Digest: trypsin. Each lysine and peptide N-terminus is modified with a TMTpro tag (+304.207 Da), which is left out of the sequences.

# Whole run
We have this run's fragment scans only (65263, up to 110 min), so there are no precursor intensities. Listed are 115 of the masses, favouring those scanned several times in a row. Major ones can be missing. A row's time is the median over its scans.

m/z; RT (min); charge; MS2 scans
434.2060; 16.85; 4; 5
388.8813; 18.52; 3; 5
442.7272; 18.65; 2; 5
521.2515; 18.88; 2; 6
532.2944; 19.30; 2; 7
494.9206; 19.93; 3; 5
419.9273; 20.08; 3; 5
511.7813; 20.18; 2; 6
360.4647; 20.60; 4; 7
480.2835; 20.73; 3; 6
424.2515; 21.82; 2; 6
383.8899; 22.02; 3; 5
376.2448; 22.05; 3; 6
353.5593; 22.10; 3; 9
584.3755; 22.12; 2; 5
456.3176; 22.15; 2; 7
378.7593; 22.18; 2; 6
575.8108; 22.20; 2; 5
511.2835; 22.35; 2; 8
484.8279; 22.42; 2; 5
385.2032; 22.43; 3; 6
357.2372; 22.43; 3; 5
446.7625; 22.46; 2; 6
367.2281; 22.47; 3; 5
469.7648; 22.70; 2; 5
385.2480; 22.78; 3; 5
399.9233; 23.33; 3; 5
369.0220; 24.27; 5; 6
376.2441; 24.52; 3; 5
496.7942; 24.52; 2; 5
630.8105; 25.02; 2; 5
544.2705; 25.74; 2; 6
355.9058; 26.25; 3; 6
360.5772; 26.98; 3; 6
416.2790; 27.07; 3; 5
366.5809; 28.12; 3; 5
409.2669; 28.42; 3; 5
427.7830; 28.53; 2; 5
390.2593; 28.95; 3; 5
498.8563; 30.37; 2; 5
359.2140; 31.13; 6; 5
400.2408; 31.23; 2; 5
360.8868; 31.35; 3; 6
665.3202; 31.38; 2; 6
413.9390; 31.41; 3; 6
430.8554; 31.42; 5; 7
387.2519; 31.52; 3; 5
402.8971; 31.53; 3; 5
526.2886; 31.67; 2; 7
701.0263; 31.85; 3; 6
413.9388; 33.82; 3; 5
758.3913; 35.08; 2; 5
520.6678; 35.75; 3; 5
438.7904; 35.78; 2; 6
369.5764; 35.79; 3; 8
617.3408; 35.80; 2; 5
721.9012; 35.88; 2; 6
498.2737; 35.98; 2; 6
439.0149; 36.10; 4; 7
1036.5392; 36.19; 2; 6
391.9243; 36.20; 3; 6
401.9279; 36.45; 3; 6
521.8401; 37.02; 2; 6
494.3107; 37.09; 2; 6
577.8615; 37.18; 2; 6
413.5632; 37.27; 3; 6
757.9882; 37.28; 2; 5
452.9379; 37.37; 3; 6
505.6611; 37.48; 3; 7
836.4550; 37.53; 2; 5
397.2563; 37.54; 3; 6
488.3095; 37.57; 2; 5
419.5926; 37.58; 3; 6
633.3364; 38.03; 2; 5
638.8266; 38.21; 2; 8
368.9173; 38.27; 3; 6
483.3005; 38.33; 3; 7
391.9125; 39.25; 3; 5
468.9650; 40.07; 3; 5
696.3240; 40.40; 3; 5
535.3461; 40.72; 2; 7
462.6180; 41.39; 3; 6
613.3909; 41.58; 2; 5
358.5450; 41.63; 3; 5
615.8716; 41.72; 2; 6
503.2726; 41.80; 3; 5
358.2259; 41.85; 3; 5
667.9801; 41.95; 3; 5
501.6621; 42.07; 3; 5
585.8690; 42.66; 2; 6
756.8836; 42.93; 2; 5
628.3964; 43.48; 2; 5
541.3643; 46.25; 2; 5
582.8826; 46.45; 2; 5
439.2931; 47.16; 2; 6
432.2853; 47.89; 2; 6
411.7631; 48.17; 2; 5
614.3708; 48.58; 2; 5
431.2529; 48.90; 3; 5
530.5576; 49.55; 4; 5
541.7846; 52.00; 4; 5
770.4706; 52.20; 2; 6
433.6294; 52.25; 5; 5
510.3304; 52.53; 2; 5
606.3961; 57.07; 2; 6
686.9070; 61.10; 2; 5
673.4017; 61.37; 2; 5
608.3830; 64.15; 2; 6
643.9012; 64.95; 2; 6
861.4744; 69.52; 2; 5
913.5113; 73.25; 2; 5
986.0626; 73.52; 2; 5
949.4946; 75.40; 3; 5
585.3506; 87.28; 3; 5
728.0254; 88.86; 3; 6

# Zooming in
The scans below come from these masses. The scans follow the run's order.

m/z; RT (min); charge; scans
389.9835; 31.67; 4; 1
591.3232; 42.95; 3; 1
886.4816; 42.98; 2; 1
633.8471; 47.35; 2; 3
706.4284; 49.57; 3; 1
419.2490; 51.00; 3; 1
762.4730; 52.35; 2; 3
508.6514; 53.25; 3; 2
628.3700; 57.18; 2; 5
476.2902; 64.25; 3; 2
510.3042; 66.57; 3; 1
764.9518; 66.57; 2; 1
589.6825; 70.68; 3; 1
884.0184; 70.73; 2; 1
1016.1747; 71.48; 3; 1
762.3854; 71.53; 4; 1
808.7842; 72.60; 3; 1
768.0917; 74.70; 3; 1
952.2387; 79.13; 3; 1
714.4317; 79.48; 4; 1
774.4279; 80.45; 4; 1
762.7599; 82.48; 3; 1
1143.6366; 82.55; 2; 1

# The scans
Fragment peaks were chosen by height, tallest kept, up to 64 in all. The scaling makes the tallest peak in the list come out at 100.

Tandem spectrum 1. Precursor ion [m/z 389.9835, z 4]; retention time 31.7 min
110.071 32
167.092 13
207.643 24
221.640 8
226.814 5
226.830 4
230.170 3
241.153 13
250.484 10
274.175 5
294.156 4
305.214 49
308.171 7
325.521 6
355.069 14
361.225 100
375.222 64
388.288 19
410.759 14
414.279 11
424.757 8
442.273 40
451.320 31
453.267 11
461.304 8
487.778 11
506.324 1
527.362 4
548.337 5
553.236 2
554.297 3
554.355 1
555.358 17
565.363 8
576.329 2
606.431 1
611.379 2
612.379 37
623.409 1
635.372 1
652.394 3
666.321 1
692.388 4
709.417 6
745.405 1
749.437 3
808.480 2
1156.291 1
Leading candidate: HIGHVGSNK, 99%
Annotated peaks:
110.071 32 imm(H)
167.092 13 n/a
207.643 24 n/a
221.640 8 b1^2
226.814 5 n/a
226.830 4 n/a
230.170 3 n/a
241.153 13 n/a
250.484 10 b4^3
274.175 5 n/a
294.156 4 internal GHV
305.214 49 tag ion
308.171 7 internal IGH
325.521 6 n/a
355.069 14 n/a
361.225 100 n/a
375.222 64 b4^2
388.288 19 n/a
410.759 14 n/a
414.279 11 a1
424.757 8 b5^2
442.273 40 b1
451.320 31 y1
453.267 11 b6^2
461.304 8 n/a
487.778 11 b7-H2O^2
506.324 1 n/a
527.362 4 a2
548.337 5 y2-NH3
553.236 2 n/a
554.297 3 n/a
554.355 1 n/a
555.358 17 b2
565.363 8 y2
576.329 2 n/a
606.431 1 n/a
611.379 2 n/a
612.379 37 b3
623.409 1 n/a
635.372 1 y3-NH3
652.394 3 y3
666.321 1 n/a
692.388 4 y4-NH3
709.417 6 y4
745.405 1 n/a
749.437 3 b4
808.480 2 y5
1156.291 1 n/a

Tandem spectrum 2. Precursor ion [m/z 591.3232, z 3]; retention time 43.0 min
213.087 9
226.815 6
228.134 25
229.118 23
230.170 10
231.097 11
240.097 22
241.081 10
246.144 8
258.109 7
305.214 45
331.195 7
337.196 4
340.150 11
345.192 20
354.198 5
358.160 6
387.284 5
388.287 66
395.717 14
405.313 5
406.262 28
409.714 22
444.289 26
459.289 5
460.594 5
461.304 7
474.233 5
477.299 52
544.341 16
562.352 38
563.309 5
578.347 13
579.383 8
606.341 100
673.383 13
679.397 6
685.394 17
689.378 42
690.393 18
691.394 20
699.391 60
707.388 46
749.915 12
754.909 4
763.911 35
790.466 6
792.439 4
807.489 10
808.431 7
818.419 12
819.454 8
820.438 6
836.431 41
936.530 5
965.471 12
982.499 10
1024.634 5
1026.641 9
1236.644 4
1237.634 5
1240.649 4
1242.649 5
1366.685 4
Leading candidate: TAETEEKEQV, 99%
Annotated peaks:
213.087 9 internal ET-H2O
226.815 6 n/a
228.134 25 y2-H2O
229.118 23 y2-NH3
230.170 10 n/a
231.097 11 internal ET
240.097 22 internal EQ-H2O
241.081 10 n/a
246.144 8 y2
258.109 7 internal EQ
305.214 45 tag ion
331.195 7 n/a
337.196 4 n/a
340.150 11 n/a
345.192 20 n/a
354.198 5 n/a
358.160 6 y3-NH3
387.284 5 n/a
388.287 66 n/a
395.717 14 n/a
405.313 5 n/a
406.262 28 b1
409.714 22 n/a
444.289 26 n/a
459.289 5 b2-H2O
460.594 5 n/a
461.304 7 n/a
474.233 5 n/a
477.299 52 b2
544.341 16 internal EK-H2O
562.352 38 internal EK
563.309 5 n/a
578.347 13 a3
579.383 8 n/a
606.341 100 b3
673.383 13 internal EEK-H2O
679.397 6 a4
685.394 17 n/a
689.378 42 b4-H2O
690.393 18 n/a
691.394 20 internal EEK
699.391 60 b7^2
707.388 46 b4
749.915 12 n/a
754.909 4 b8-H2O^2
763.911 35 b8^2
790.466 6 y4-NH3
792.439 4 internal TEEK
807.489 10 y4
808.431 7 a5
818.419 12 b5-H2O
819.454 8 internal EKEQ
820.438 6 internal EEKE
836.431 41 b5
936.530 5 y5
965.471 12 b6
982.499 10 n/a
1024.634 5 n/a
1026.641 9 n/a
1236.644 4 n/a
1237.634 5 n/a
1240.649 4 n/a
1242.649 5 n/a
1366.685 4 n/a

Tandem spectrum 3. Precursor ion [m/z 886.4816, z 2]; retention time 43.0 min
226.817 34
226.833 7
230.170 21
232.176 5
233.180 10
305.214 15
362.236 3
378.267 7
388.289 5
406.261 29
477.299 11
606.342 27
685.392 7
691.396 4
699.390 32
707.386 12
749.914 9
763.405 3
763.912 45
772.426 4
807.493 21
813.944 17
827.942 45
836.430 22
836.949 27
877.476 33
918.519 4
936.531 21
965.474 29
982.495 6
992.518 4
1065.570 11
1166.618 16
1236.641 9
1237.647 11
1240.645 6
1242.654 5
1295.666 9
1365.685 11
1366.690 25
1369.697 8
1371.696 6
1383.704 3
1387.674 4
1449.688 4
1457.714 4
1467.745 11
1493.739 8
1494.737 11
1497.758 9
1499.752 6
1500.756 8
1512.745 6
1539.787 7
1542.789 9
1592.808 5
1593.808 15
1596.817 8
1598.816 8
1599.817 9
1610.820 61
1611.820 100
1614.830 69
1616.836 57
Same neutral mass as scan 2, at another charge and at about the same time. Shared peaks include that scan's b3, b4, b5, b6, b7^2, b8^2, y4 and y5.
Leading candidate: TAETEEKEQV, 99%
Annotated peaks:
226.817 34 n/a
226.833 7 n/a
230.170 21 n/a
232.176 5 n/a
233.180 10 n/a
305.214 15 tag ion
362.236 3 n/a
378.267 7 a1
388.289 5 n/a
406.261 29 b1
477.299 11 b2
606.342 27 b3
685.392 7 n/a
691.396 4 internal EEK
699.390 32 b7^2
707.386 12 b4
749.914 9 n/a
763.405 3 n/a
763.912 45 b8^2
772.426 4 n/a
807.493 21 y4
813.944 17 n/a
827.942 45 b9^2
836.430 22 b5
836.949 27 n/a
877.476 33 parent-H2O^2
918.519 4 y5-H2O
936.531 21 y5
965.474 29 b6
982.495 6 n/a
992.518 4 n/a
1065.570 11 y6
1166.618 16 y7
1236.641 9 n/a
1237.647 11 n/a
1240.645 6 n/a
1242.654 5 n/a
1295.666 9 y8
1365.685 11 n/a
1366.690 25 y9
1369.697 8 n/a
1371.696 6 n/a
1383.704 3 n/a
1387.674 4 n/a
1449.688 4 n/a
1457.714 4 n/a
1467.745 11 n/a
1493.739 8 n/a
1494.737 11 n/a
1497.758 9 n/a
1499.752 6 n/a
1500.756 8 n/a
1512.745 6 n/a
1539.787 7 n/a
1542.789 9 n/a
1592.808 5 n/a
1593.808 15 n/a
1596.817 8 n/a
1598.816 8 n/a
1599.817 9 n/a
1610.820 61 n/a
1611.820 100 n/a
1614.830 69 n/a
1616.836 57 n/a

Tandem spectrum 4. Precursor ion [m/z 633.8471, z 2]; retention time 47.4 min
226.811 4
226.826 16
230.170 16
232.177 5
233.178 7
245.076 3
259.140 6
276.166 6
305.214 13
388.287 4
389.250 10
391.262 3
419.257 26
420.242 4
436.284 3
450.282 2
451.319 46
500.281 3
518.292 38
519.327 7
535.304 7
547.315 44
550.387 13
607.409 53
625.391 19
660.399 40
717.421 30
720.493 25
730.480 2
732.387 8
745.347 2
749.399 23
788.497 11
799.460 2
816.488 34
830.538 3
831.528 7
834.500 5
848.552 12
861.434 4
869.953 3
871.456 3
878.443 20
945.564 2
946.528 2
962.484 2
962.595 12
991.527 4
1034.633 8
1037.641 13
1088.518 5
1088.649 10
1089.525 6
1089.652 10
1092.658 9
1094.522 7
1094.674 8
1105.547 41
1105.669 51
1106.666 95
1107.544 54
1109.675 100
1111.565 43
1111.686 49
Leading candidate: TEVDELTR, 90%
Annotated peaks:
226.811 4 n/a
226.826 16 n/a
230.170 16 n/a
232.177 5 n/a
233.178 7 n/a
245.076 3 n/a
259.140 6 y2-NH3
276.166 6 y2
305.214 13 tag ion
388.287 4 n/a
389.250 10 y3
391.262 3 n/a
419.257 26 n/a
420.242 4 n/a
436.284 3 n/a
450.282 2 n/a
451.319 46 n/a
500.281 3 y4-H2O
518.292 38 y4
519.327 7 n/a
535.304 7 b2
547.315 44 n/a
550.387 13 n/a
607.409 53 n/a
625.391 19 n/a
660.399 40 n/a
717.421 30 n/a
720.493 25 n/a
730.480 2 n/a
732.387 8 y6
745.347 2 n/a
749.399 23 b4
788.497 11 n/a
799.460 2 n/a
816.488 34 n/a
830.538 3 n/a
831.528 7 n/a
834.500 5 n/a
848.552 12 n/a
861.434 4 y7
869.953 3 n/a
871.456 3 n/a
878.443 20 b5
945.564 2 n/a
946.528 2 n/a
962.484 2 n/a
962.595 12 n/a
991.527 4 b6
1034.633 8 n/a
1037.641 13 n/a
1088.518 5 n/a
1088.649 10 n/a
1089.525 6 n/a
1089.652 10 n/a
1092.658 9 n/a
1094.522 7 n/a
1094.674 8 n/a
1105.547 41 n/a
1105.669 51 n/a
1106.666 95 n/a
1107.544 54 n/a
1109.675 100 n/a
1111.565 43 n/a
1111.686 49 n/a

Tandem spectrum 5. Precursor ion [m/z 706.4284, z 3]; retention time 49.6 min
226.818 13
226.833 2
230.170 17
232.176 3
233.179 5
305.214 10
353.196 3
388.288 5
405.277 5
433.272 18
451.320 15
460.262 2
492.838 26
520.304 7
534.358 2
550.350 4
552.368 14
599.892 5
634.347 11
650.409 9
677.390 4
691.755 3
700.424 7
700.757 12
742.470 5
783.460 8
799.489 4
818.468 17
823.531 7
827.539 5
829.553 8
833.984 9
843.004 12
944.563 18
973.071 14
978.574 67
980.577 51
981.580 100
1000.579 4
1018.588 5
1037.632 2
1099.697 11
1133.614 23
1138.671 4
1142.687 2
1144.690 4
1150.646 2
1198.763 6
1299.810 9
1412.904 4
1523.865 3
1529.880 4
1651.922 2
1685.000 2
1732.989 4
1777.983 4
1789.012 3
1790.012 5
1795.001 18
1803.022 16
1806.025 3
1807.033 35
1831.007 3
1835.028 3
Leading candidate: QSNALTVDKTK, 99%
Annotated peaks:
226.818 13 n/a
226.833 2 n/a
230.170 17 n/a
232.176 3 n/a
233.179 5 n/a
305.214 10 tag ion
353.196 3 n/a
388.288 5 n/a
405.277 5 a1
433.272 18 b1
451.320 15 y1
460.262 2 n/a
492.838 26 y3^2
520.304 7 b2
534.358 2 y2-H2O
550.350 4 y4^2
552.368 14 y2
599.892 5 n/a
634.347 11 b3
650.409 9 y6^2
677.390 4 n/a
691.755 3 n/a
700.424 7 parent-H2O^3
700.757 12 parent-NH3^3
742.470 5 y8^2
783.460 8 b9^2
799.489 4 y9^2
818.468 17 b5
823.531 7 n/a
827.539 5 n/a
829.553 8 n/a
833.984 9 b10^2
843.004 12 y10^2
944.563 18 n/a
973.071 14 n/a
978.574 67 n/a
980.577 51 n/a
981.580 100 n/a
1000.579 4 b7-H2O
1018.588 5 b7
1037.632 2 n/a
1099.697 11 y4
1133.614 23 b8
1138.671 4 n/a
1142.687 2 n/a
1144.690 4 n/a
1150.646 2 n/a
1198.763 6 y5
1299.810 9 y6
1412.904 4 y7
1523.865 3 n/a
1529.880 4 n/a
1651.922 2 n/a
1685.000 2 y10
1732.989 4 n/a
1777.983 4 n/a
1789.012 3 n/a
1790.012 5 n/a
1795.001 18 n/a
1803.022 16 n/a
1806.025 3 n/a
1807.033 35 n/a
1831.007 3 n/a
1835.028 3 n/a

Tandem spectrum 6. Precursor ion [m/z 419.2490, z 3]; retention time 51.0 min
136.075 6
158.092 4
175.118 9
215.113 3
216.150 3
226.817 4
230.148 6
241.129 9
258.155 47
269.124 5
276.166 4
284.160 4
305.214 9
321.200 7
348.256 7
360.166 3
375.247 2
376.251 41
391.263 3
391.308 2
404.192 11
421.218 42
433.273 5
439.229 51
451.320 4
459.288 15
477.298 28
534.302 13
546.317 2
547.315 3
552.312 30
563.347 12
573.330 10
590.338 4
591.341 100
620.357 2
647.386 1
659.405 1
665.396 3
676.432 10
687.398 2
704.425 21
Leading candidate: ATNLLYTR, 99%
Annotated peaks:
136.075 6 imm(Y)
158.092 4 y1-NH3
175.118 9 y1
215.113 3 n/a
216.150 3 n/a
226.817 4 n/a
230.148 6 n/a
241.129 9 n/a
258.155 47 y2-H2O
269.124 5 n/a
276.166 4 y2
284.160 4 n/a
305.214 9 tag ion
321.200 7 n/a
348.256 7 a1
360.166 3 n/a
375.247 2 n/a
376.251 41 b1
391.263 3 n/a
391.308 2 n/a
404.192 11 n/a
421.218 42 y3-H2O
433.273 5 n/a
439.229 51 y3
451.320 4 n/a
459.288 15 b2-H2O
477.298 28 b2
534.302 13 y4-H2O
546.317 2 n/a
547.315 3 n/a
552.312 30 y4
563.347 12 a3
573.330 10 b3-H2O
590.338 4 n/a
591.341 100 b3
620.357 2 n/a
647.386 1 y5-H2O
659.405 1 n/a
665.396 3 y5
676.432 10 a4
687.398 2 b4-NH3
704.425 21 b4

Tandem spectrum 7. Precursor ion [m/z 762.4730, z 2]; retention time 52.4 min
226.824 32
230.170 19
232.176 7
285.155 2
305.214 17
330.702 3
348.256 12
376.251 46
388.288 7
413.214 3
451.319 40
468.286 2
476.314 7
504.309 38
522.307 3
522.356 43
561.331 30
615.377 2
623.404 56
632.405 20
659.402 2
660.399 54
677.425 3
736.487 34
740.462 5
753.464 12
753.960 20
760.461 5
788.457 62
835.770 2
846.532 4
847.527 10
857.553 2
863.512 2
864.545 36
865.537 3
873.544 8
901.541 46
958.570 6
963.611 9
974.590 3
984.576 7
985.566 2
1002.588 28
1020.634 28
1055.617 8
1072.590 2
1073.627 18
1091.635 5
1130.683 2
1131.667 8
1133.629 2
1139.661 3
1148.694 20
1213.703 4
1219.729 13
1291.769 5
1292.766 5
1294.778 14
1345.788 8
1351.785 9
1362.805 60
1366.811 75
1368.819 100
Leading candidate: AQGVQLTAK, 99%
Annotated peaks:
226.824 32 n/a
230.170 19 n/a
232.176 7 n/a
285.155 2 internal QGV
305.214 17 tag ion
330.702 3 n/a
348.256 12 a1
376.251 46 b1
388.288 7 n/a
413.214 3 internal QGVQ
451.319 40 y1
468.286 2 n/a
476.314 7 a2
504.309 38 b2
522.307 3 n/a
522.356 43 y2
561.331 30 b3
615.377 2 n/a
623.404 56 y3
632.405 20 a4
659.402 2 n/a
660.399 54 b4
677.425 3 n/a
736.487 34 y4
740.462 5 n/a
753.464 12 parent-H2O^2
753.960 20 parent-NH3^2
760.461 5 a5
788.457 62 b5
835.770 2 n/a
846.532 4 y5-H2O
847.527 10 y5-NH3
857.553 2 n/a
863.512 2 n/a
864.545 36 y5
865.537 3 n/a
873.544 8 a6
901.541 46 b6
958.570 6 n/a
963.611 9 y6
974.590 3 a7
984.576 7 b7-H2O
985.566 2 b7-NH3
1002.588 28 b7
1020.634 28 y7
1055.617 8 b8-H2O
1072.590 2 n/a
1073.627 18 b8
1091.635 5 n/a
1130.683 2 y8-H2O
1131.667 8 y8-NH3
1133.629 2 n/a
1139.661 3 n/a
1148.694 20 y8
1213.703 4 n/a
1219.729 13 n/a
1291.769 5 n/a
1292.766 5 n/a
1294.778 14 n/a
1345.788 8 n/a
1351.785 9 n/a
1362.805 60 n/a
1366.811 75 n/a
1368.819 100 n/a

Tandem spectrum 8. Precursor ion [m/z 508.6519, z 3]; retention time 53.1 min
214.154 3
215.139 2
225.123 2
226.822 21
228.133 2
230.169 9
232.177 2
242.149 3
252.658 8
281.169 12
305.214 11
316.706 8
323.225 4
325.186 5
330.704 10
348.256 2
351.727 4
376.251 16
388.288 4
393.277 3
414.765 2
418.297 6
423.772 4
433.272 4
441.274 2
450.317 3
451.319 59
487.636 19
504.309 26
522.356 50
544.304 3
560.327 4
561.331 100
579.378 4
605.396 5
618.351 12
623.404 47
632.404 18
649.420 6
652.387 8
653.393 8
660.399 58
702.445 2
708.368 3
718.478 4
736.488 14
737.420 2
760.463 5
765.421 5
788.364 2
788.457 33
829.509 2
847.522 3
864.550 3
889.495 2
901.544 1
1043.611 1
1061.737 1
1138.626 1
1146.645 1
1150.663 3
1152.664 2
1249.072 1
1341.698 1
Same neutral mass as scan 7, in a different charge state. Shared peaks include that scan's b4, b5, b6, y1, y2, y3, y4 and y5.
Leading candidate: AQGVQLTAK, 99%
Annotated peaks:
214.154 3 internal QL-CO
215.139 2 internal LT
225.123 2 n/a
226.822 21 n/a
228.133 2 internal VQ
230.169 9 n/a
232.177 2 n/a
242.149 3 internal QL
252.658 8 n/a
281.169 12 n/a
305.214 11 tag ion
316.706 8 n/a
323.225 4 n/a
325.186 5 n/a
330.704 10 n/a
348.256 2 a1
351.727 4 n/a
376.251 16 b1
388.288 4 n/a
393.277 3 n/a
414.765 2 n/a
418.297 6 n/a
423.772 4 y5-H2O^2
433.272 4 n/a
441.274 2 n/a
450.317 3 n/a
451.319 59 y1
487.636 19 n/a
504.309 26 b2
522.356 50 y2
544.304 3 b3-NH3
560.327 4 n/a
561.331 100 b3
579.378 4 n/a
605.396 5 y3-H2O
618.351 12 n/a
623.404 47 y3
632.404 18 a4
649.420 6 n/a
652.387 8 n/a
653.393 8 n/a
660.399 58 b4
702.445 2 n/a
708.368 3 n/a
718.478 4 y4-H2O
736.488 14 y4
737.420 2 n/a
760.463 5 a5
765.421 5 n/a
788.364 2 n/a
788.457 33 b5
829.509 2 n/a
847.522 3 y5-NH3
864.550 3 y5
889.495 2 n/a
901.544 1 b6
1043.611 1 n/a
1061.737 1 n/a
1138.626 1 n/a
1146.645 1 n/a
1150.663 3 n/a
1152.664 2 n/a
1249.072 1 n/a
1341.698 1 n/a

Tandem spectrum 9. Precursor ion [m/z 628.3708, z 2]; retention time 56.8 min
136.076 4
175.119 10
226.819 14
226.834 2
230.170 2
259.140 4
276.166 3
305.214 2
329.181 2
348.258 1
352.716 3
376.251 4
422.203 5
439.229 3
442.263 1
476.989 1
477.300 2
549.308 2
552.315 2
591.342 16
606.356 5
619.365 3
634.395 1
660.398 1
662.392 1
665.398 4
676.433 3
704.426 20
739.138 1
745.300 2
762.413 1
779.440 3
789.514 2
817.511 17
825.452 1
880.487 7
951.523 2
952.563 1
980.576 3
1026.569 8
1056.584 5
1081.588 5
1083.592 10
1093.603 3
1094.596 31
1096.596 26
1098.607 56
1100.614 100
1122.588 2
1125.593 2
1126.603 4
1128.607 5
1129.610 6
The same neutral mass as scan 6, in a different charge state, but 6 min later. The peaks in common include scan 6's b2, b3, b4, y1, y2, y3, y4 and y5.
Leading candidate: ATNLLYTR, 99%
Annotated peaks:
136.076 4 imm(Y)
175.119 10 y1
226.819 14 n/a
226.834 2 n/a
230.170 2 n/a
259.140 4 y2-NH3
276.166 3 y2
305.214 2 tag ion
329.181 2 internal TNL
348.258 1 a1
352.716 3 n/a
376.251 4 b1
422.203 5 y3-NH3
439.229 3 y3
442.263 1 internal TNLL
476.989 1 n/a
477.300 2 b2
549.308 2 n/a
552.315 2 y4
591.342 16 b3
606.356 5 n/a
619.365 3 parent-H2O^2
634.395 1 n/a
660.398 1 n/a
662.392 1 n/a
665.398 4 y5
676.433 3 a4
704.426 20 b4
739.138 1 n/a
745.300 2 n/a
762.413 1 y6-NH3
779.440 3 y6
789.514 2 a5
817.511 17 b5
825.452 1 n/a
880.487 7 y7
951.523 2 n/a
952.563 1 n/a
980.576 3 b6
1026.569 8 n/a
1056.584 5 n/a
1081.588 5 n/a
1083.592 10 n/a
1093.603 3 n/a
1094.596 31 n/a
1096.596 26 n/a
1098.607 56 n/a
1100.614 100 n/a
1122.588 2 n/a
1125.593 2 n/a
1126.603 4 n/a
1128.607 5 n/a
1129.610 6 n/a

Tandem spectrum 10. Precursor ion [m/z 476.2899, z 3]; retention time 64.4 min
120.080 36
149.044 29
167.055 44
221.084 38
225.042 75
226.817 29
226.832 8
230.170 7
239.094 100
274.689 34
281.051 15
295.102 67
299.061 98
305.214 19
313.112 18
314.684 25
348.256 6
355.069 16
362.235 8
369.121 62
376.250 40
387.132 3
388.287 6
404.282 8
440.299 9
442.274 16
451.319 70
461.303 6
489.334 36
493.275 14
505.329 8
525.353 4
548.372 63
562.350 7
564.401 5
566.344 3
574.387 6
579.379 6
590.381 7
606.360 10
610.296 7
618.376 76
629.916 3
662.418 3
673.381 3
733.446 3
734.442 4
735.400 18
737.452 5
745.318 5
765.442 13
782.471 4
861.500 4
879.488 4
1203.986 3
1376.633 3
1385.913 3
Leading candidate: ALEFNPK, 99%
Annotated peaks:
120.080 36 imm(F)
149.044 29 n/a
167.055 44 n/a
221.084 38 n/a
225.042 75 n/a
226.817 29 n/a
226.832 8 n/a
230.170 7 n/a
239.094 100 n/a
274.689 34 y2^2
281.051 15 n/a
295.102 67 n/a
299.061 98 n/a
305.214 19 tag ion
313.112 18 n/a
314.684 25 n/a
348.256 6 a1
355.069 16 n/a
362.235 8 n/a
369.121 62 n/a
376.250 40 b1
387.132 3 n/a
388.287 6 n/a
404.282 8 n/a
440.299 9 n/a
442.274 16 n/a
451.319 70 y1
461.303 6 n/a
489.334 36 b2
493.275 14 n/a
505.329 8 n/a
525.353 4 n/a
548.372 63 y2
562.350 7 n/a
564.401 5 n/a
566.344 3 n/a
574.387 6 n/a
579.379 6 n/a
590.381 7 a3
606.360 10 n/a
610.296 7 n/a
618.376 76 b3
629.916 3 n/a
662.418 3 y3
673.381 3 n/a
733.446 3 n/a
734.442 4 n/a
735.400 18 n/a
737.452 5 a4
745.318 5 n/a
765.442 13 b4
782.471 4 n/a
861.500 4 n/a
879.488 4 b5
1203.986 3 n/a
1376.633 3 n/a
1385.913 3 n/a

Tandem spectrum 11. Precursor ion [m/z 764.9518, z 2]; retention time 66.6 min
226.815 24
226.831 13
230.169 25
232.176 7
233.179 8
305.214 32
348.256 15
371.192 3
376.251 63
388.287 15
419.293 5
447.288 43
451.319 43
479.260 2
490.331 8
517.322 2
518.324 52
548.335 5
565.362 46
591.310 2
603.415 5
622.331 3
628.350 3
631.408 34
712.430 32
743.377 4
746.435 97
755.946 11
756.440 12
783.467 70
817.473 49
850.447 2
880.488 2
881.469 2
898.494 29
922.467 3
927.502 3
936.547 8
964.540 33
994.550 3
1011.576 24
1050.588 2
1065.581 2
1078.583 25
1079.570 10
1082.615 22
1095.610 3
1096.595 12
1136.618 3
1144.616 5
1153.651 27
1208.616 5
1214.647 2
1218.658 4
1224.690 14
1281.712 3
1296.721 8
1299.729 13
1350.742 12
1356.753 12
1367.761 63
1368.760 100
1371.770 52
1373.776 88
Leading candidate: AAALDAFNK, 99%
Annotated peaks:
226.815 24 n/a
226.831 13 n/a
230.169 25 n/a
232.176 7 n/a
233.179 8 n/a
305.214 32 tag ion
348.256 15 a1
371.192 3 internal AALD
376.251 63 b1
388.287 15 n/a
419.293 5 a2
447.288 43 b2
451.319 43 y1
479.260 2 n/a
490.331 8 a3
517.322 2 n/a
518.324 52 b3
548.335 5 y2-NH3
565.362 46 y2
591.310 2 n/a
603.415 5 a4
622.331 3 n/a
628.350 3 n/a
631.408 34 b4
712.430 32 y3
743.377 4 n/a
746.435 97 b5
755.946 11 parent-H2O^2
756.440 12 parent-NH3^2
783.467 70 y4
817.473 49 b6
850.447 2 n/a
880.488 2 y5-H2O
881.469 2 y5-NH3
898.494 29 y5
922.467 3 n/a
927.502 3 n/a
936.547 8 a7
964.540 33 b7
994.550 3 y6-NH3
1011.576 24 y6
1050.588 2 a8
1065.581 2 y7-NH3
1078.583 25 b8
1079.570 10 n/a
1082.615 22 y7
1095.610 3 n/a
1096.595 12 n/a
1136.618 3 y8-NH3
1144.616 5 n/a
1153.651 27 y8
1208.616 5 n/a
1214.647 2 n/a
1218.658 4 n/a
1224.690 14 n/a
1281.712 3 n/a
1296.721 8 n/a
1299.729 13 n/a
1350.742 12 n/a
1356.753 12 n/a
1367.761 63 n/a
1368.760 100 n/a
1371.770 52 n/a
1373.776 88 n/a

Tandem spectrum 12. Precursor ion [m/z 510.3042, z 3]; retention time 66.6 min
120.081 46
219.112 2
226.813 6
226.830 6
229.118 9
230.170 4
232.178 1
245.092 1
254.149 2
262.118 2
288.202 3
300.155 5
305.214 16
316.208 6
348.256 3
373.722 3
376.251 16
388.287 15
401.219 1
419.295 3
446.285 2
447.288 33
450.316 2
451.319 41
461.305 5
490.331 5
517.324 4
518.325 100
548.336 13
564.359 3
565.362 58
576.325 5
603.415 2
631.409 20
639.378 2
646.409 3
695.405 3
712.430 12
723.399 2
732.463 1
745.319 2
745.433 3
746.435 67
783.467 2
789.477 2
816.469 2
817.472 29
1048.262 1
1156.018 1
Same neutral mass as scan 11, at another charge and at about the same time. Shared peaks include scan 11's b3, b4, b5, b6, y1, y2, y3 and y4.
Leading candidate: AAALDAFNK, 99%
Annotated peaks:
120.081 46 imm(F)
219.112 2 internal AF
226.813 6 n/a
226.830 6 n/a
229.118 9 internal LD
230.170 4 n/a
232.178 1 n/a
245.092 1 n/a
254.149 2 n/a
262.118 2 internal FN
288.202 3 n/a
300.155 5 internal ALD
305.214 16 tag ion
316.208 6 n/a
348.256 3 a1
373.722 3 n/a
376.251 16 b1
388.287 15 n/a
401.219 1 n/a
419.295 3 a2
446.285 2 n/a
447.288 33 b2
450.316 2 n/a
451.319 41 y1
461.305 5 n/a
490.331 5 a3
517.324 4 n/a
518.325 100 b3
548.336 13 y2-NH3
564.359 3 n/a
565.362 58 y2
576.325 5 n/a
603.415 2 a4
631.409 20 b4
639.378 2 n/a
646.409 3 n/a
695.405 3 y3-NH3
712.430 12 y3
723.399 2 n/a
732.463 1 n/a
745.319 2 n/a
745.433 3 n/a
746.435 67 b5
783.467 2 y4
789.477 2 a6
816.469 2 n/a
817.472 29 b6
1048.262 1 n/a
1156.018 1 n/a

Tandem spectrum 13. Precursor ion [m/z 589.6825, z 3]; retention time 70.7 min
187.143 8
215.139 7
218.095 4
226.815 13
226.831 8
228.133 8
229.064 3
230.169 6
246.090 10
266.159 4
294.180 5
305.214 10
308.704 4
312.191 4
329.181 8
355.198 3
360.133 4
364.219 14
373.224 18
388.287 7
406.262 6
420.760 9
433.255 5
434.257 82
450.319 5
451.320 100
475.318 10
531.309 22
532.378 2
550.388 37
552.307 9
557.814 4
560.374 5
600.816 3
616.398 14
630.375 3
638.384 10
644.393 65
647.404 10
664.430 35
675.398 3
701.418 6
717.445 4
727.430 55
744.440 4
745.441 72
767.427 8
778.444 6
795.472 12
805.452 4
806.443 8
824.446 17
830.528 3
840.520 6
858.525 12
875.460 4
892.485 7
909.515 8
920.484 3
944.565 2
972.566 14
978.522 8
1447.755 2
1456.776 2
Leading candidate: EPITINMNVK, 99%
Annotated peaks:
187.143 8 internal IT-CO
215.139 7 internal IT
218.095 4 internal NM-CO
226.815 13 n/a
226.831 8 n/a
228.133 8 internal IN
229.064 3 n/a
230.169 6 n/a
246.090 10 internal NM
266.159 4 n/a
294.180 5 internal PIT-H2O
305.214 10 tag ion
308.704 4 n/a
312.191 4 internal PIT
329.181 8 internal TIN
355.198 3 n/a
360.133 4 internal NMN
364.219 14 n/a
373.224 18 n/a
388.287 7 n/a
406.262 6 a1
420.760 9 n/a
433.255 5 n/a
434.257 82 b1
450.319 5 n/a
451.320 100 y1
475.318 10 n/a
531.309 22 b2
532.378 2 y2-H2O
550.388 37 y2
552.307 9 n/a
557.814 4 n/a
560.374 5 n/a
600.816 3 n/a
616.398 14 a3
630.375 3 n/a
638.384 10 n/a
644.393 65 b3
647.404 10 y3-NH3
664.430 35 y3
675.398 3 n/a
701.418 6 n/a
717.445 4 a4
727.430 55 b4-H2O
744.440 4 n/a
745.441 72 b4
767.427 8 n/a
778.444 6 y4-NH3
795.472 12 y4
805.452 4 n/a
806.443 8 n/a
824.446 17 n/a
830.528 3 a5
840.520 6 b5-H2O
858.525 12 b5
875.460 4 n/a
892.485 7 y5-NH3
909.515 8 y5
920.484 3 n/a
944.565 2 n/a
972.566 14 b6
978.522 8 n/a
1447.755 2 n/a
1456.776 2 n/a

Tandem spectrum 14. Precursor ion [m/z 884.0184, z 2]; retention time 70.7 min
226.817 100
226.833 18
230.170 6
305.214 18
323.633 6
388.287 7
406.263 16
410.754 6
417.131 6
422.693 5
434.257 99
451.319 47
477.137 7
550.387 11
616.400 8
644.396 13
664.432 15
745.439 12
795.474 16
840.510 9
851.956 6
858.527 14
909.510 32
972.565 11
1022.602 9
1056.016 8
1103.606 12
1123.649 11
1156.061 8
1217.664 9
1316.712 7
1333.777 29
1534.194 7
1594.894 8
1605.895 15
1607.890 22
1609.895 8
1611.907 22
The same neutral mass as scan 13, in a different charge state and at about the same time. Shared peaks include that scan's b4, b5, b6, y1, y2, y3, y4 and y5.
Leading candidate: EPITINMNVK, 99%
Annotated peaks:
226.817 100 n/a
226.833 18 n/a
230.170 6 n/a
305.214 18 tag ion
323.633 6 n/a
388.287 7 n/a
406.263 16 a1
410.754 6 n/a
417.131 6 n/a
422.693 5 n/a
434.257 99 b1
451.319 47 y1
477.137 7 n/a
550.387 11 y2
616.400 8 a3
644.396 13 b3
664.432 15 y3
745.439 12 b4
795.474 16 y4
840.510 9 b5-H2O
851.956 6 n/a
858.527 14 b5
909.510 32 y5
972.565 11 b6
1022.602 9 y6
1056.016 8 n/a
1103.606 12 b7
1123.649 11 y7
1156.061 8 n/a
1217.664 9 b8
1316.712 7 b9
1333.777 29 y9
1534.194 7 n/a
1594.894 8 n/a
1605.895 15 n/a
1607.890 22 n/a
1609.895 8 n/a
1611.907 22 n/a

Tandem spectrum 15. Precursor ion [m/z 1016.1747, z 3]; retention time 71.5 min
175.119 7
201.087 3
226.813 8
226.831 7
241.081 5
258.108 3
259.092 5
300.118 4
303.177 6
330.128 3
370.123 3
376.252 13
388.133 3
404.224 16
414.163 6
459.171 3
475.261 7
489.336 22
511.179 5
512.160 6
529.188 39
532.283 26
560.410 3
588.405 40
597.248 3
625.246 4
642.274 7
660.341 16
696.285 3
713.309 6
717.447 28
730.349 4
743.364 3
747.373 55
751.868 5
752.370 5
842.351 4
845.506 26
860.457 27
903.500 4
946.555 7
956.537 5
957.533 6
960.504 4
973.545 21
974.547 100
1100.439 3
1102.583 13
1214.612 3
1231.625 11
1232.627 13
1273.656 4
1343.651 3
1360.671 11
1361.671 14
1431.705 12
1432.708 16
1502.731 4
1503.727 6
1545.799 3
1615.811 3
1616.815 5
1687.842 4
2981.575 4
Leading candidate: ALVEQEPSDNDLAEEELLSQGATQR, 99%
Annotated peaks:
175.119 7 y1
201.087 3 internal AE
226.813 8 n/a
226.831 7 n/a
241.081 5 internal EE-H2O
258.108 3 internal EQ
259.092 5 internal EE
300.118 4 internal PSD
303.177 6 y2
330.128 3 internal AEE
370.123 3 internal EEE-H2O
376.252 13 b1
388.133 3 internal EEE
404.224 16 y3
414.163 6 internal PSDN
459.171 3 internal AEEE
475.261 7 y4
489.336 22 b2
511.179 5 n/a
512.160 6 n/a
529.188 39 internal PSDND
532.283 26 y5
560.410 3 a3
588.405 40 b3
597.248 3 n/a
625.246 4 n/a
642.274 7 internal PSDNDL
660.341 16 y6
696.285 3 n/a
713.309 6 n/a
717.447 28 b4
730.349 4 y7-NH3
743.364 3 n/a
747.373 55 y7
751.868 5 n/a
752.370 5 n/a
842.351 4 n/a
845.506 26 b5
860.457 27 y8
903.500 4 n/a
946.555 7 a6
956.537 5 b6-H2O
957.533 6 n/a
960.504 4 n/a
973.545 21 y9
974.547 100 b6
1100.439 3 n/a
1102.583 13 y10
1214.612 3 n/a
1231.625 11 y11
1232.627 13 y11 M+1
1273.656 4 b9
1343.651 3 y12-NH3
1360.671 11 y12
1361.671 14 y12 M+1
1431.705 12 y13
1432.708 16 y13 M+1
1502.731 4 b11
1503.727 6 b11 M+1
1545.799 3 n/a
1615.811 3 b12
1616.815 5 b12 M+1
1687.842 4 n/a
2981.575 4 n/a

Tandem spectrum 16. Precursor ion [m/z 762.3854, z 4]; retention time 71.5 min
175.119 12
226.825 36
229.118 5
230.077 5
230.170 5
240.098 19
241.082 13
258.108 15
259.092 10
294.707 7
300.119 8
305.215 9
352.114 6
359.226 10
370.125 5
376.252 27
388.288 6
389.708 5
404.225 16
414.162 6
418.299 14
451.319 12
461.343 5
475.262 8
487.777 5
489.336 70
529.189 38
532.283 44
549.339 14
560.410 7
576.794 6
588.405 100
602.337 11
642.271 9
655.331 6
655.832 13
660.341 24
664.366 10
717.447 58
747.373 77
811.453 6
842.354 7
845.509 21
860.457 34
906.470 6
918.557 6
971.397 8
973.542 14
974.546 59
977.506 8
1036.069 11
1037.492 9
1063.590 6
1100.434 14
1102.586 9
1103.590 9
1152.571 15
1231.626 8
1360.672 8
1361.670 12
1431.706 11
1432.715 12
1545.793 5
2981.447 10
Same neutral mass as scan 15, in a different charge state and at about the same time. Shared peaks include that scan's y6, y7, y8, y9, y10, y11, y12 and y13.
Leading candidate: ALVEQEPSDNDLAEEELLSQGATQR, 99%
Annotated peaks:
175.119 12 y1
226.825 36 n/a
229.118 5 internal VE
230.077 5 internal DN
230.170 5 n/a
240.098 19 internal EQ-H2O
241.082 13 internal EE-H2O
258.108 15 internal EQ
259.092 10 internal EE
294.707 7 n/a
300.119 8 internal PSD
305.215 9 tag ion
352.114 6 n/a
359.226 10 n/a
370.125 5 n/a
376.252 27 b1
388.288 6 n/a
389.708 5 n/a
404.225 16 y3
414.162 6 internal PSDN
418.299 14 n/a
451.319 12 n/a
461.343 5 a2
475.262 8 y4
487.777 5 n/a
489.336 70 b2
529.189 38 internal PSDND
532.283 44 y5
549.339 14 n/a
560.410 7 a3
576.794 6 n/a
588.405 100 b3
602.337 11 n/a
642.271 9 internal PSDNDL
655.331 6 n/a
655.832 13 n/a
660.341 24 y6
664.366 10 n/a
717.447 58 b4
747.373 77 y7
811.453 6 n/a
842.354 7 n/a
845.509 21 b5
860.457 34 y8
906.470 6 n/a
918.557 6 n/a
971.397 8 n/a
973.542 14 y9
974.546 59 b6
977.506 8 n/a
1036.069 11 n/a
1037.492 9 n/a
1063.590 6 n/a
1100.434 14 n/a
1102.586 9 y10
1103.590 9 y10 M+1
1152.571 15 n/a
1231.626 8 y11
1360.672 8 y12
1361.670 12 y12 M+1
1431.706 11 y13
1432.715 12 y13 M+1
1545.793 5 n/a
2981.447 10 n/a

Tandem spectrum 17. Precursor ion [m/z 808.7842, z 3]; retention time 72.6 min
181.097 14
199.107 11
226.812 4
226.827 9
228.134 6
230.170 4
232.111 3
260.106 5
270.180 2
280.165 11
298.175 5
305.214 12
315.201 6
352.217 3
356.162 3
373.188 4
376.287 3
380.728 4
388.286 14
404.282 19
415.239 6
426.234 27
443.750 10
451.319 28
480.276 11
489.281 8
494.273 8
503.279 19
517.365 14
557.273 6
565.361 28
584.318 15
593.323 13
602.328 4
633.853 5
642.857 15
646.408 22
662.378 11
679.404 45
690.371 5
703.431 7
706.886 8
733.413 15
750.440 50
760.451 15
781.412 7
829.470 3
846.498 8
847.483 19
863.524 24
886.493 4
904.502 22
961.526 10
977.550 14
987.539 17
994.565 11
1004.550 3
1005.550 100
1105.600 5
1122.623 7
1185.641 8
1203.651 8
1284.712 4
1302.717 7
Leading candidate: VLEGGSGTPTVQMLANNK, 99%
Annotated peaks:
181.097 14 internal TP-H2O
199.107 11 internal TP
226.812 4 n/a
226.827 9 n/a
228.134 6 internal VQ
230.170 4 n/a
232.111 3 internal QM-CO
260.106 5 internal QM
270.180 2 n/a
280.165 11 internal PTV-H2O
298.175 5 internal PTV
305.214 12 tag ion
315.201 6 n/a
352.217 3 n/a
356.162 3 n/a
373.188 4 internal QML
376.287 3 a1
380.728 4 n/a
388.286 14 n/a
404.282 19 b1
415.239 6 n/a
426.234 27 internal PTVQ
443.750 10 n/a
451.319 28 y1
480.276 11 n/a
489.281 8 n/a
494.273 8 n/a
503.279 19 n/a
517.365 14 b2
557.273 6 internal PTVQM
565.361 28 y2
584.318 15 n/a
593.323 13 n/a
602.328 4 n/a
633.853 5 n/a
642.857 15 n/a
646.408 22 b3
662.378 11 y3-NH3
679.404 45 y3
690.371 5 n/a
703.431 7 b4
706.886 8 n/a
733.413 15 y4-NH3
750.440 50 y4
760.451 15 b5
781.412 7 n/a
829.470 3 b6-H2O
846.498 8 y5-NH3
847.483 19 b6
863.524 24 y5
886.493 4 b7-H2O
904.502 22 b7
961.526 10 n/a
977.550 14 a8
987.539 17 b8-H2O
994.565 11 y6
1004.550 3 n/a
1005.550 100 b8
1105.600 5 y7-NH3
1122.623 7 y7
1185.641 8 b10-H2O
1203.651 8 b10
1284.712 4 b11-H2O
1302.717 7 b11

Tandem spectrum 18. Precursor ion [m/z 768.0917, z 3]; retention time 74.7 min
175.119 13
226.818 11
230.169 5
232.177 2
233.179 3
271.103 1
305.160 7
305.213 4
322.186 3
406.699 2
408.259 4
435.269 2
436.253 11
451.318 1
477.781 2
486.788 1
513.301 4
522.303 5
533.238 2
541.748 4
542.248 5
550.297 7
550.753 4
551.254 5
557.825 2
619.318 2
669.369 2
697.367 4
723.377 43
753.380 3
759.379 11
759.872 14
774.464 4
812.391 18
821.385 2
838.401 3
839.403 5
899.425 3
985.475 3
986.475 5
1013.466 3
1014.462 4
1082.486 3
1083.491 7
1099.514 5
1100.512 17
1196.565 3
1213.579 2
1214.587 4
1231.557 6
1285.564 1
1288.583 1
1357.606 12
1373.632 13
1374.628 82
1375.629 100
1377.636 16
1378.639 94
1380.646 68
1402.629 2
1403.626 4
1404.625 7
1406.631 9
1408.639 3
Leading candidate: IINEPTAAALAYGM[+15.9949]DK, 60%
Annotated peaks:
175.119 13 n/a
226.818 11 n/a
230.169 5 n/a
232.177 2 n/a
233.179 3 n/a
271.103 1 n/a
305.160 7 n/a
305.213 4 tag ion
322.186 3 n/a
406.699 2 n/a
408.259 4 n/a
435.269 2 n/a
436.253 11 n/a
451.318 1 y1
477.781 2 n/a
486.788 1 n/a
513.301 4 n/a
522.303 5 n/a
533.238 2 n/a
541.748 4 n/a
542.248 5 n/a
550.297 7 y7-H2O^2
550.753 4 n/a
551.254 5 n/a
557.825 2 n/a
619.318 2 n/a
669.369 2 n/a
697.367 4 n/a
723.377 43 n/a
753.380 3 y4-NH3
759.379 11 n/a
759.872 14 n/a
774.464 4 b4
812.391 18 n/a
821.385 2 n/a
838.401 3 n/a
839.403 5 n/a
899.425 3 n/a
985.475 3 n/a
986.475 5 y6-H2O
1013.466 3 n/a
1014.462 4 n/a
1082.486 3 n/a
1083.491 7 n/a
1099.514 5 n/a
1100.512 17 n/a
1196.565 3 n/a
1213.579 2 n/a
1214.587 4 n/a
1231.557 6 n/a
1285.564 1 n/a
1288.583 1 n/a
1357.606 12 n/a
1373.632 13 n/a
1374.628 82 n/a
1375.629 100 n/a
1377.636 16 n/a
1378.639 94 n/a
1380.646 68 n/a
1402.629 2 n/a
1403.626 4 n/a
1404.625 7 n/a
1406.631 9 n/a
1408.639 3 n/a
Probable co-eluting peptide: MNFDSNSLFR, charge 2, m/z 767.89; its peaks: y1 175.119, y2 322.186, y3 435.269, y4 522.303, b3 697.367, y6 723.377, b4 812.391, y7 838.401, b5 899.425, y8 985.475, b6 1013.466, y9 1099.514, b8 1213.579

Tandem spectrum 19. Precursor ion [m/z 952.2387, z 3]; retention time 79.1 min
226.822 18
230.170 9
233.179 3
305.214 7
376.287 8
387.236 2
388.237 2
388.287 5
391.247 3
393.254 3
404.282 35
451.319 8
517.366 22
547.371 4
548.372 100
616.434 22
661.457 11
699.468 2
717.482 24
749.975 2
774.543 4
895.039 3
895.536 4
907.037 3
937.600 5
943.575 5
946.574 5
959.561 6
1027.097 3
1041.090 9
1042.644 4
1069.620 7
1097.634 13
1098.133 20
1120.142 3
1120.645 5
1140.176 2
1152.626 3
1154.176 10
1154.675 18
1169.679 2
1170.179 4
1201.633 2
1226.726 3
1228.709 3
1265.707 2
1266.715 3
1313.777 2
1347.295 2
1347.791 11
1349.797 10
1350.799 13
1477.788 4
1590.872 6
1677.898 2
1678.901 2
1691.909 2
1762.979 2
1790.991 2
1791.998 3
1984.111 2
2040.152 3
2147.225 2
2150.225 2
Leading candidate: VIVTPEVGEQKEYLIPK, 99%
Annotated peaks:
226.822 18 n/a
230.170 9 n/a
233.179 3 n/a
305.214 7 tag ion
376.287 8 a1
387.236 2 n/a
388.237 2 n/a
388.287 5 n/a
391.247 3 n/a
393.254 3 n/a
404.282 35 b1
451.319 8 y1
517.366 22 b2
547.371 4 n/a
548.372 100 y2
616.434 22 b3
661.457 11 y3
699.468 2 b4-H2O
717.482 24 b4
749.975 2 y7^2
774.543 4 y4
895.039 3 b11^2
895.536 4 b11^2 M+1
907.037 3 y10^2
937.600 5 y5
943.575 5 b6
946.574 5 n/a
959.561 6 b12^2
1027.097 3 n/a
1041.090 9 b13^2
1042.644 4 b7
1069.620 7 y13^2
1097.634 13 b14^2
1098.133 20 b14^2 M+1
1120.142 3 y14^2
1120.645 5 y14^2 M+1
1140.176 2 n/a
1152.626 3 n/a
1154.176 10 b15^2
1154.675 18 b15^2 M+1
1169.679 2 y15^2
1170.179 4 y15^2 M+1
1201.633 2 n/a
1226.726 3 n/a
1228.709 3 b9
1265.707 2 n/a
1266.715 3 n/a
1313.777 2 n/a
1347.295 2 n/a
1347.791 11 n/a
1349.797 10 n/a
1350.799 13 n/a
1477.788 4 n/a
1590.872 6 n/a
1677.898 2 n/a
1678.901 2 n/a
1691.909 2 n/a
1762.979 2 n/a
1790.991 2 n/a
1791.998 3 n/a
1984.111 2 n/a
2040.152 3 n/a
2147.225 2 n/a
2150.225 2 n/a

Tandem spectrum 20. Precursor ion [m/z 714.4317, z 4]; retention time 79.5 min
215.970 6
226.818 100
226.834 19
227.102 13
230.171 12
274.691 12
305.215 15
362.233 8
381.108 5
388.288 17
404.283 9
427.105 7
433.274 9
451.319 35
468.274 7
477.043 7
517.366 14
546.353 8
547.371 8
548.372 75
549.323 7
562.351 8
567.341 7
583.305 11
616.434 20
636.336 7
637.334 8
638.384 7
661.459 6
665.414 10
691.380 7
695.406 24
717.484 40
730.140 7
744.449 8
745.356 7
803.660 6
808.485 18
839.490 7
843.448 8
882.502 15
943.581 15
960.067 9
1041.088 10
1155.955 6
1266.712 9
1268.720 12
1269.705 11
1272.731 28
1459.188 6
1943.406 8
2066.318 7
The same neutral mass as scan 19, in a different charge state and at about the same time. The peaks in common include that scan's b2, b3, b4, b6, b13^2, y1, y2 and y3.
Leading candidate: VIVTPEVGEQKEYLIPK, 99%
Annotated peaks:
215.970 6 n/a
226.818 100 n/a
226.834 19 n/a
227.102 13 n/a
230.171 12 n/a
274.691 12 y2^2
305.215 15 tag ion
362.233 8 n/a
381.108 5 n/a
388.288 17 n/a
404.283 9 b1
427.105 7 n/a
433.274 9 n/a
451.319 35 y1
468.274 7 n/a
477.043 7 n/a
517.366 14 b2
546.353 8 n/a
547.371 8 n/a
548.372 75 y2
549.323 7 n/a
562.351 8 n/a
567.341 7 n/a
583.305 11 n/a
616.434 20 b3
636.336 7 n/a
637.334 8 n/a
638.384 7 n/a
661.459 6 y3
665.414 10 n/a
691.380 7 n/a
695.406 24 n/a
717.484 40 b4
730.140 7 n/a
744.449 8 n/a
745.356 7 n/a
803.660 6 n/a
808.485 18 n/a
839.490 7 n/a
843.448 8 n/a
882.502 15 n/a
943.581 15 b6
960.067 9 n/a
1041.088 10 b13^2
1155.955 6 n/a
1266.712 9 n/a
1268.720 12 n/a
1269.705 11 n/a
1272.731 28 n/a
1459.188 6 n/a
1943.406 8 n/a
2066.318 7 n/a

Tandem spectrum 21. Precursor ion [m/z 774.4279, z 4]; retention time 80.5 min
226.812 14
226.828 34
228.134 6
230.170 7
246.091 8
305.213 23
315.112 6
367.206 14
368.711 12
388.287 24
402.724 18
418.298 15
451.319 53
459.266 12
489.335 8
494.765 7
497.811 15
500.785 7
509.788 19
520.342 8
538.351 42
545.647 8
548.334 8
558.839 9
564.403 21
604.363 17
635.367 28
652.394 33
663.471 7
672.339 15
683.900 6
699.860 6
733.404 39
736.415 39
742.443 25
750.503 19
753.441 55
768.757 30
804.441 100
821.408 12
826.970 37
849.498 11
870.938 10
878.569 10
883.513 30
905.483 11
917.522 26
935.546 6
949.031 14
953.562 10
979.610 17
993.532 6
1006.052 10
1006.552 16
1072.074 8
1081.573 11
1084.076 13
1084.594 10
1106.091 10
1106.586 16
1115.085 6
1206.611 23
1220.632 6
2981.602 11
Leading candidate: IADEAITSDKLMNMSITNSK, 99%
Annotated peaks:
226.812 14 n/a
226.828 34 n/a
228.134 6 n/a
230.170 7 n/a
246.091 8 internal MN
305.213 23 tag ion
315.112 6 n/a
367.206 14 n/a
368.711 12 y4-NH3^2
388.287 24 n/a
402.724 18 n/a
418.298 15 b1
451.319 53 y1
459.266 12 n/a
489.335 8 b2
494.765 7 n/a
497.811 15 n/a
500.785 7 n/a
509.788 19 n/a
520.342 8 y2-H2O
538.351 42 y2
545.647 8 n/a
548.334 8 internal DK
558.839 9 n/a
564.403 21 n/a
604.363 17 b3
635.367 28 y3-NH3
652.394 33 y3
663.471 7 n/a
672.339 15 n/a
683.900 6 n/a
699.860 6 n/a
733.404 39 b4
736.415 39 y4-NH3
742.443 25 n/a
750.503 19 n/a
753.441 55 y4
768.757 30 n/a
804.441 100 b5
821.408 12 n/a
826.970 37 b10^2
849.498 11 y5-NH3
870.938 10 n/a
878.569 10 n/a
883.513 30 b11^2
905.483 11 n/a
917.522 26 b6
935.546 6 y6-H2O
949.031 14 b12^2
953.562 10 y6
979.610 17 n/a
993.532 6 n/a
1006.052 10 b13^2
1006.552 16 b13^2 M+1
1072.074 8 n/a
1081.573 11 n/a
1084.076 13 n/a
1084.594 10 y7
1106.091 10 b15-H2O^2
1106.586 16 b15-NH3^2
1115.085 6 b15^2
1206.611 23 n/a
1220.632 6 b9
2981.602 11 n/a

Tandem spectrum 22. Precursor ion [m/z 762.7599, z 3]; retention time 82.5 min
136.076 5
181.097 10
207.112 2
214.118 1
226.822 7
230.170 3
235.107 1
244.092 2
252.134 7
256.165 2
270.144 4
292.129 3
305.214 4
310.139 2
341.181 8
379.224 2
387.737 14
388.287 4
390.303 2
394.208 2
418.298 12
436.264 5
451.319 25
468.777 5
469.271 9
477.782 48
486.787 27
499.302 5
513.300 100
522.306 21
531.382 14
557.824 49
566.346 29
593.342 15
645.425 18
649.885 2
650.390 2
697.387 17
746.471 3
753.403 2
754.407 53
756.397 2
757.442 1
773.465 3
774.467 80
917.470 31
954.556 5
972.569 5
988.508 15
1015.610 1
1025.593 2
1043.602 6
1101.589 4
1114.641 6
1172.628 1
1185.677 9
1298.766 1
Leading candidate: IINEPTAAALAYGMDK, 99%
Annotated peaks:
136.076 5 imm(Y)
181.097 10 n/a
207.112 2 internal AY-CO
214.118 1 internal AAA
226.822 7 n/a
230.170 3 n/a
235.107 1 internal AY
244.092 2 internal NE
252.134 7 internal PTA-H2O
256.165 2 internal AAL
270.144 4 internal PTA
292.129 3 internal AYG
305.214 4 tag ion
310.139 2 n/a
341.181 8 internal PTAA
379.224 2 n/a
387.737 14 n/a
388.287 4 n/a
390.303 2 a1
394.208 2 n/a
418.298 12 b1
436.264 5 n/a
451.319 25 y1
468.777 5 n/a
469.271 9 n/a
477.782 48 n/a
486.787 27 n/a
499.302 5 n/a
513.300 100 n/a
522.306 21 n/a
531.382 14 b2
557.824 49 n/a
566.346 29 y2
593.342 15 n/a
645.425 18 b3
649.885 2 n/a
650.390 2 n/a
697.387 17 y3
746.471 3 a4
753.403 2 n/a
754.407 53 y4
756.397 2 n/a
757.442 1 b4-NH3
773.465 3 n/a
774.467 80 b4
917.470 31 y5
954.556 5 b6-H2O
972.569 5 b6
988.508 15 y6
1015.610 1 a7
1025.593 2 b7-H2O
1043.602 6 b7
1101.589 4 y7
1114.641 6 b8
1172.628 1 y8
1185.677 9 b9
1298.766 1 b10

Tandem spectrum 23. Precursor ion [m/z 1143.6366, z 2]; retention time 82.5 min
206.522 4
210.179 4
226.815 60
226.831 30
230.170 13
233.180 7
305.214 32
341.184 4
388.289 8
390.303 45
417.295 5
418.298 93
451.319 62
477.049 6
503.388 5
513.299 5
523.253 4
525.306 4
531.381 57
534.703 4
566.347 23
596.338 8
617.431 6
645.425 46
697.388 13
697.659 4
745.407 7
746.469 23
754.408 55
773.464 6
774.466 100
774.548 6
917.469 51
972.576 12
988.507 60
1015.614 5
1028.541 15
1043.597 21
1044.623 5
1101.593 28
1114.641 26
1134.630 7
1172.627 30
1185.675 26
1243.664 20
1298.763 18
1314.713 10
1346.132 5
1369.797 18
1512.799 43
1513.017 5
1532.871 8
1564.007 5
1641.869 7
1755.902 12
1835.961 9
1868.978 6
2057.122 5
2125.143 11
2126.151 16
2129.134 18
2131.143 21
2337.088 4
The same neutral mass as scan 22, in a different charge state and at about the same time. The peaks in common include that scan's y1, y2, y3, y4, y5, y6, y7 and y8.
Leading candidate: IINEPTAAALAYGMDK, 99%
Annotated peaks:
206.522 4 n/a
210.179 4 n/a
226.815 60 n/a
226.831 30 n/a
230.170 13 n/a
233.180 7 n/a
305.214 32 tag ion
341.184 4 internal PTAA
388.289 8 n/a
390.303 45 a1
417.295 5 n/a
418.298 93 b1
451.319 62 y1
477.049 6 n/a
503.388 5 a2
513.299 5 n/a
523.253 4 n/a
525.306 4 internal PTAAAL
531.381 57 b2
534.703 4 n/a
566.347 23 y2
596.338 8 n/a
617.431 6 a3
645.425 46 b3
697.388 13 y3
697.659 4 n/a
745.407 7 n/a
746.469 23 a4
754.408 55 y4
773.464 6 n/a
774.466 100 b4
774.548 6 n/a
917.469 51 y5
972.576 12 b6
988.507 60 y6
1015.614 5 a7
1028.541 15 n/a
1043.597 21 b7
1044.623 5 n/a
1101.593 28 y7
1114.641 26 b8
1134.630 7 parent-H2O^2
1172.627 30 y8
1185.675 26 b9
1243.664 20 y9
1298.763 18 b10
1314.713 10 y10
1346.132 5 n/a
1369.797 18 b11
1512.799 43 y12
1513.017 5 n/a
1532.871 8 b12
1564.007 5 n/a
1641.869 7 n/a
1755.902 12 y14
1835.961 9 b15
1868.978 6 y15
2057.122 5 n/a
2125.143 11 n/a
2126.151 16 n/a
2129.134 18 n/a
2131.143 21 n/a
2337.088 4 n/a

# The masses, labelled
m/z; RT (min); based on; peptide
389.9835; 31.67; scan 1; HIGHVGSNK
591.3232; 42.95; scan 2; TAETEEKEQV
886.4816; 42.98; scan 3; TAETEEKEQV
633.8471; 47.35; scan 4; TEVDELTR
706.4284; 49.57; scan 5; QSNALTVDKTK
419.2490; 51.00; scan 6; ATNLLYTR
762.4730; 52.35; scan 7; AQGVQLTAK
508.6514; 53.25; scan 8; AQGVQLTAK
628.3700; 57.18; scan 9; ATNLLYTR
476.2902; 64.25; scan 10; ALEFNPK
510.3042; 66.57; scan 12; AAALDAFNK
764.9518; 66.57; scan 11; AAALDAFNK
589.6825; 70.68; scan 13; EPITINMNVK
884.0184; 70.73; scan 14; EPITINMNVK
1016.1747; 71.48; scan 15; ALVEQEPSDNDLAEEELLSQGATQR
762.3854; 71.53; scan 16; ALVEQEPSDNDLAEEELLSQGATQR
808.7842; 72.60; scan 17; VLEGGSGTPTVQMLANNK
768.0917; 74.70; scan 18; IINEPTAAALAYGM[+15.9949]DK (uncertain)
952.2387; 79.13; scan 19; VIVTPEVGEQKEYLIPK
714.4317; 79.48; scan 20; VIVTPEVGEQKEYLIPK
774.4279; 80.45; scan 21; IADEAITSDKLMNMSITNSK
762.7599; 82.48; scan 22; IINEPTAAALAYGMDK
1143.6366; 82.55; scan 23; IINEPTAAALAYGMDK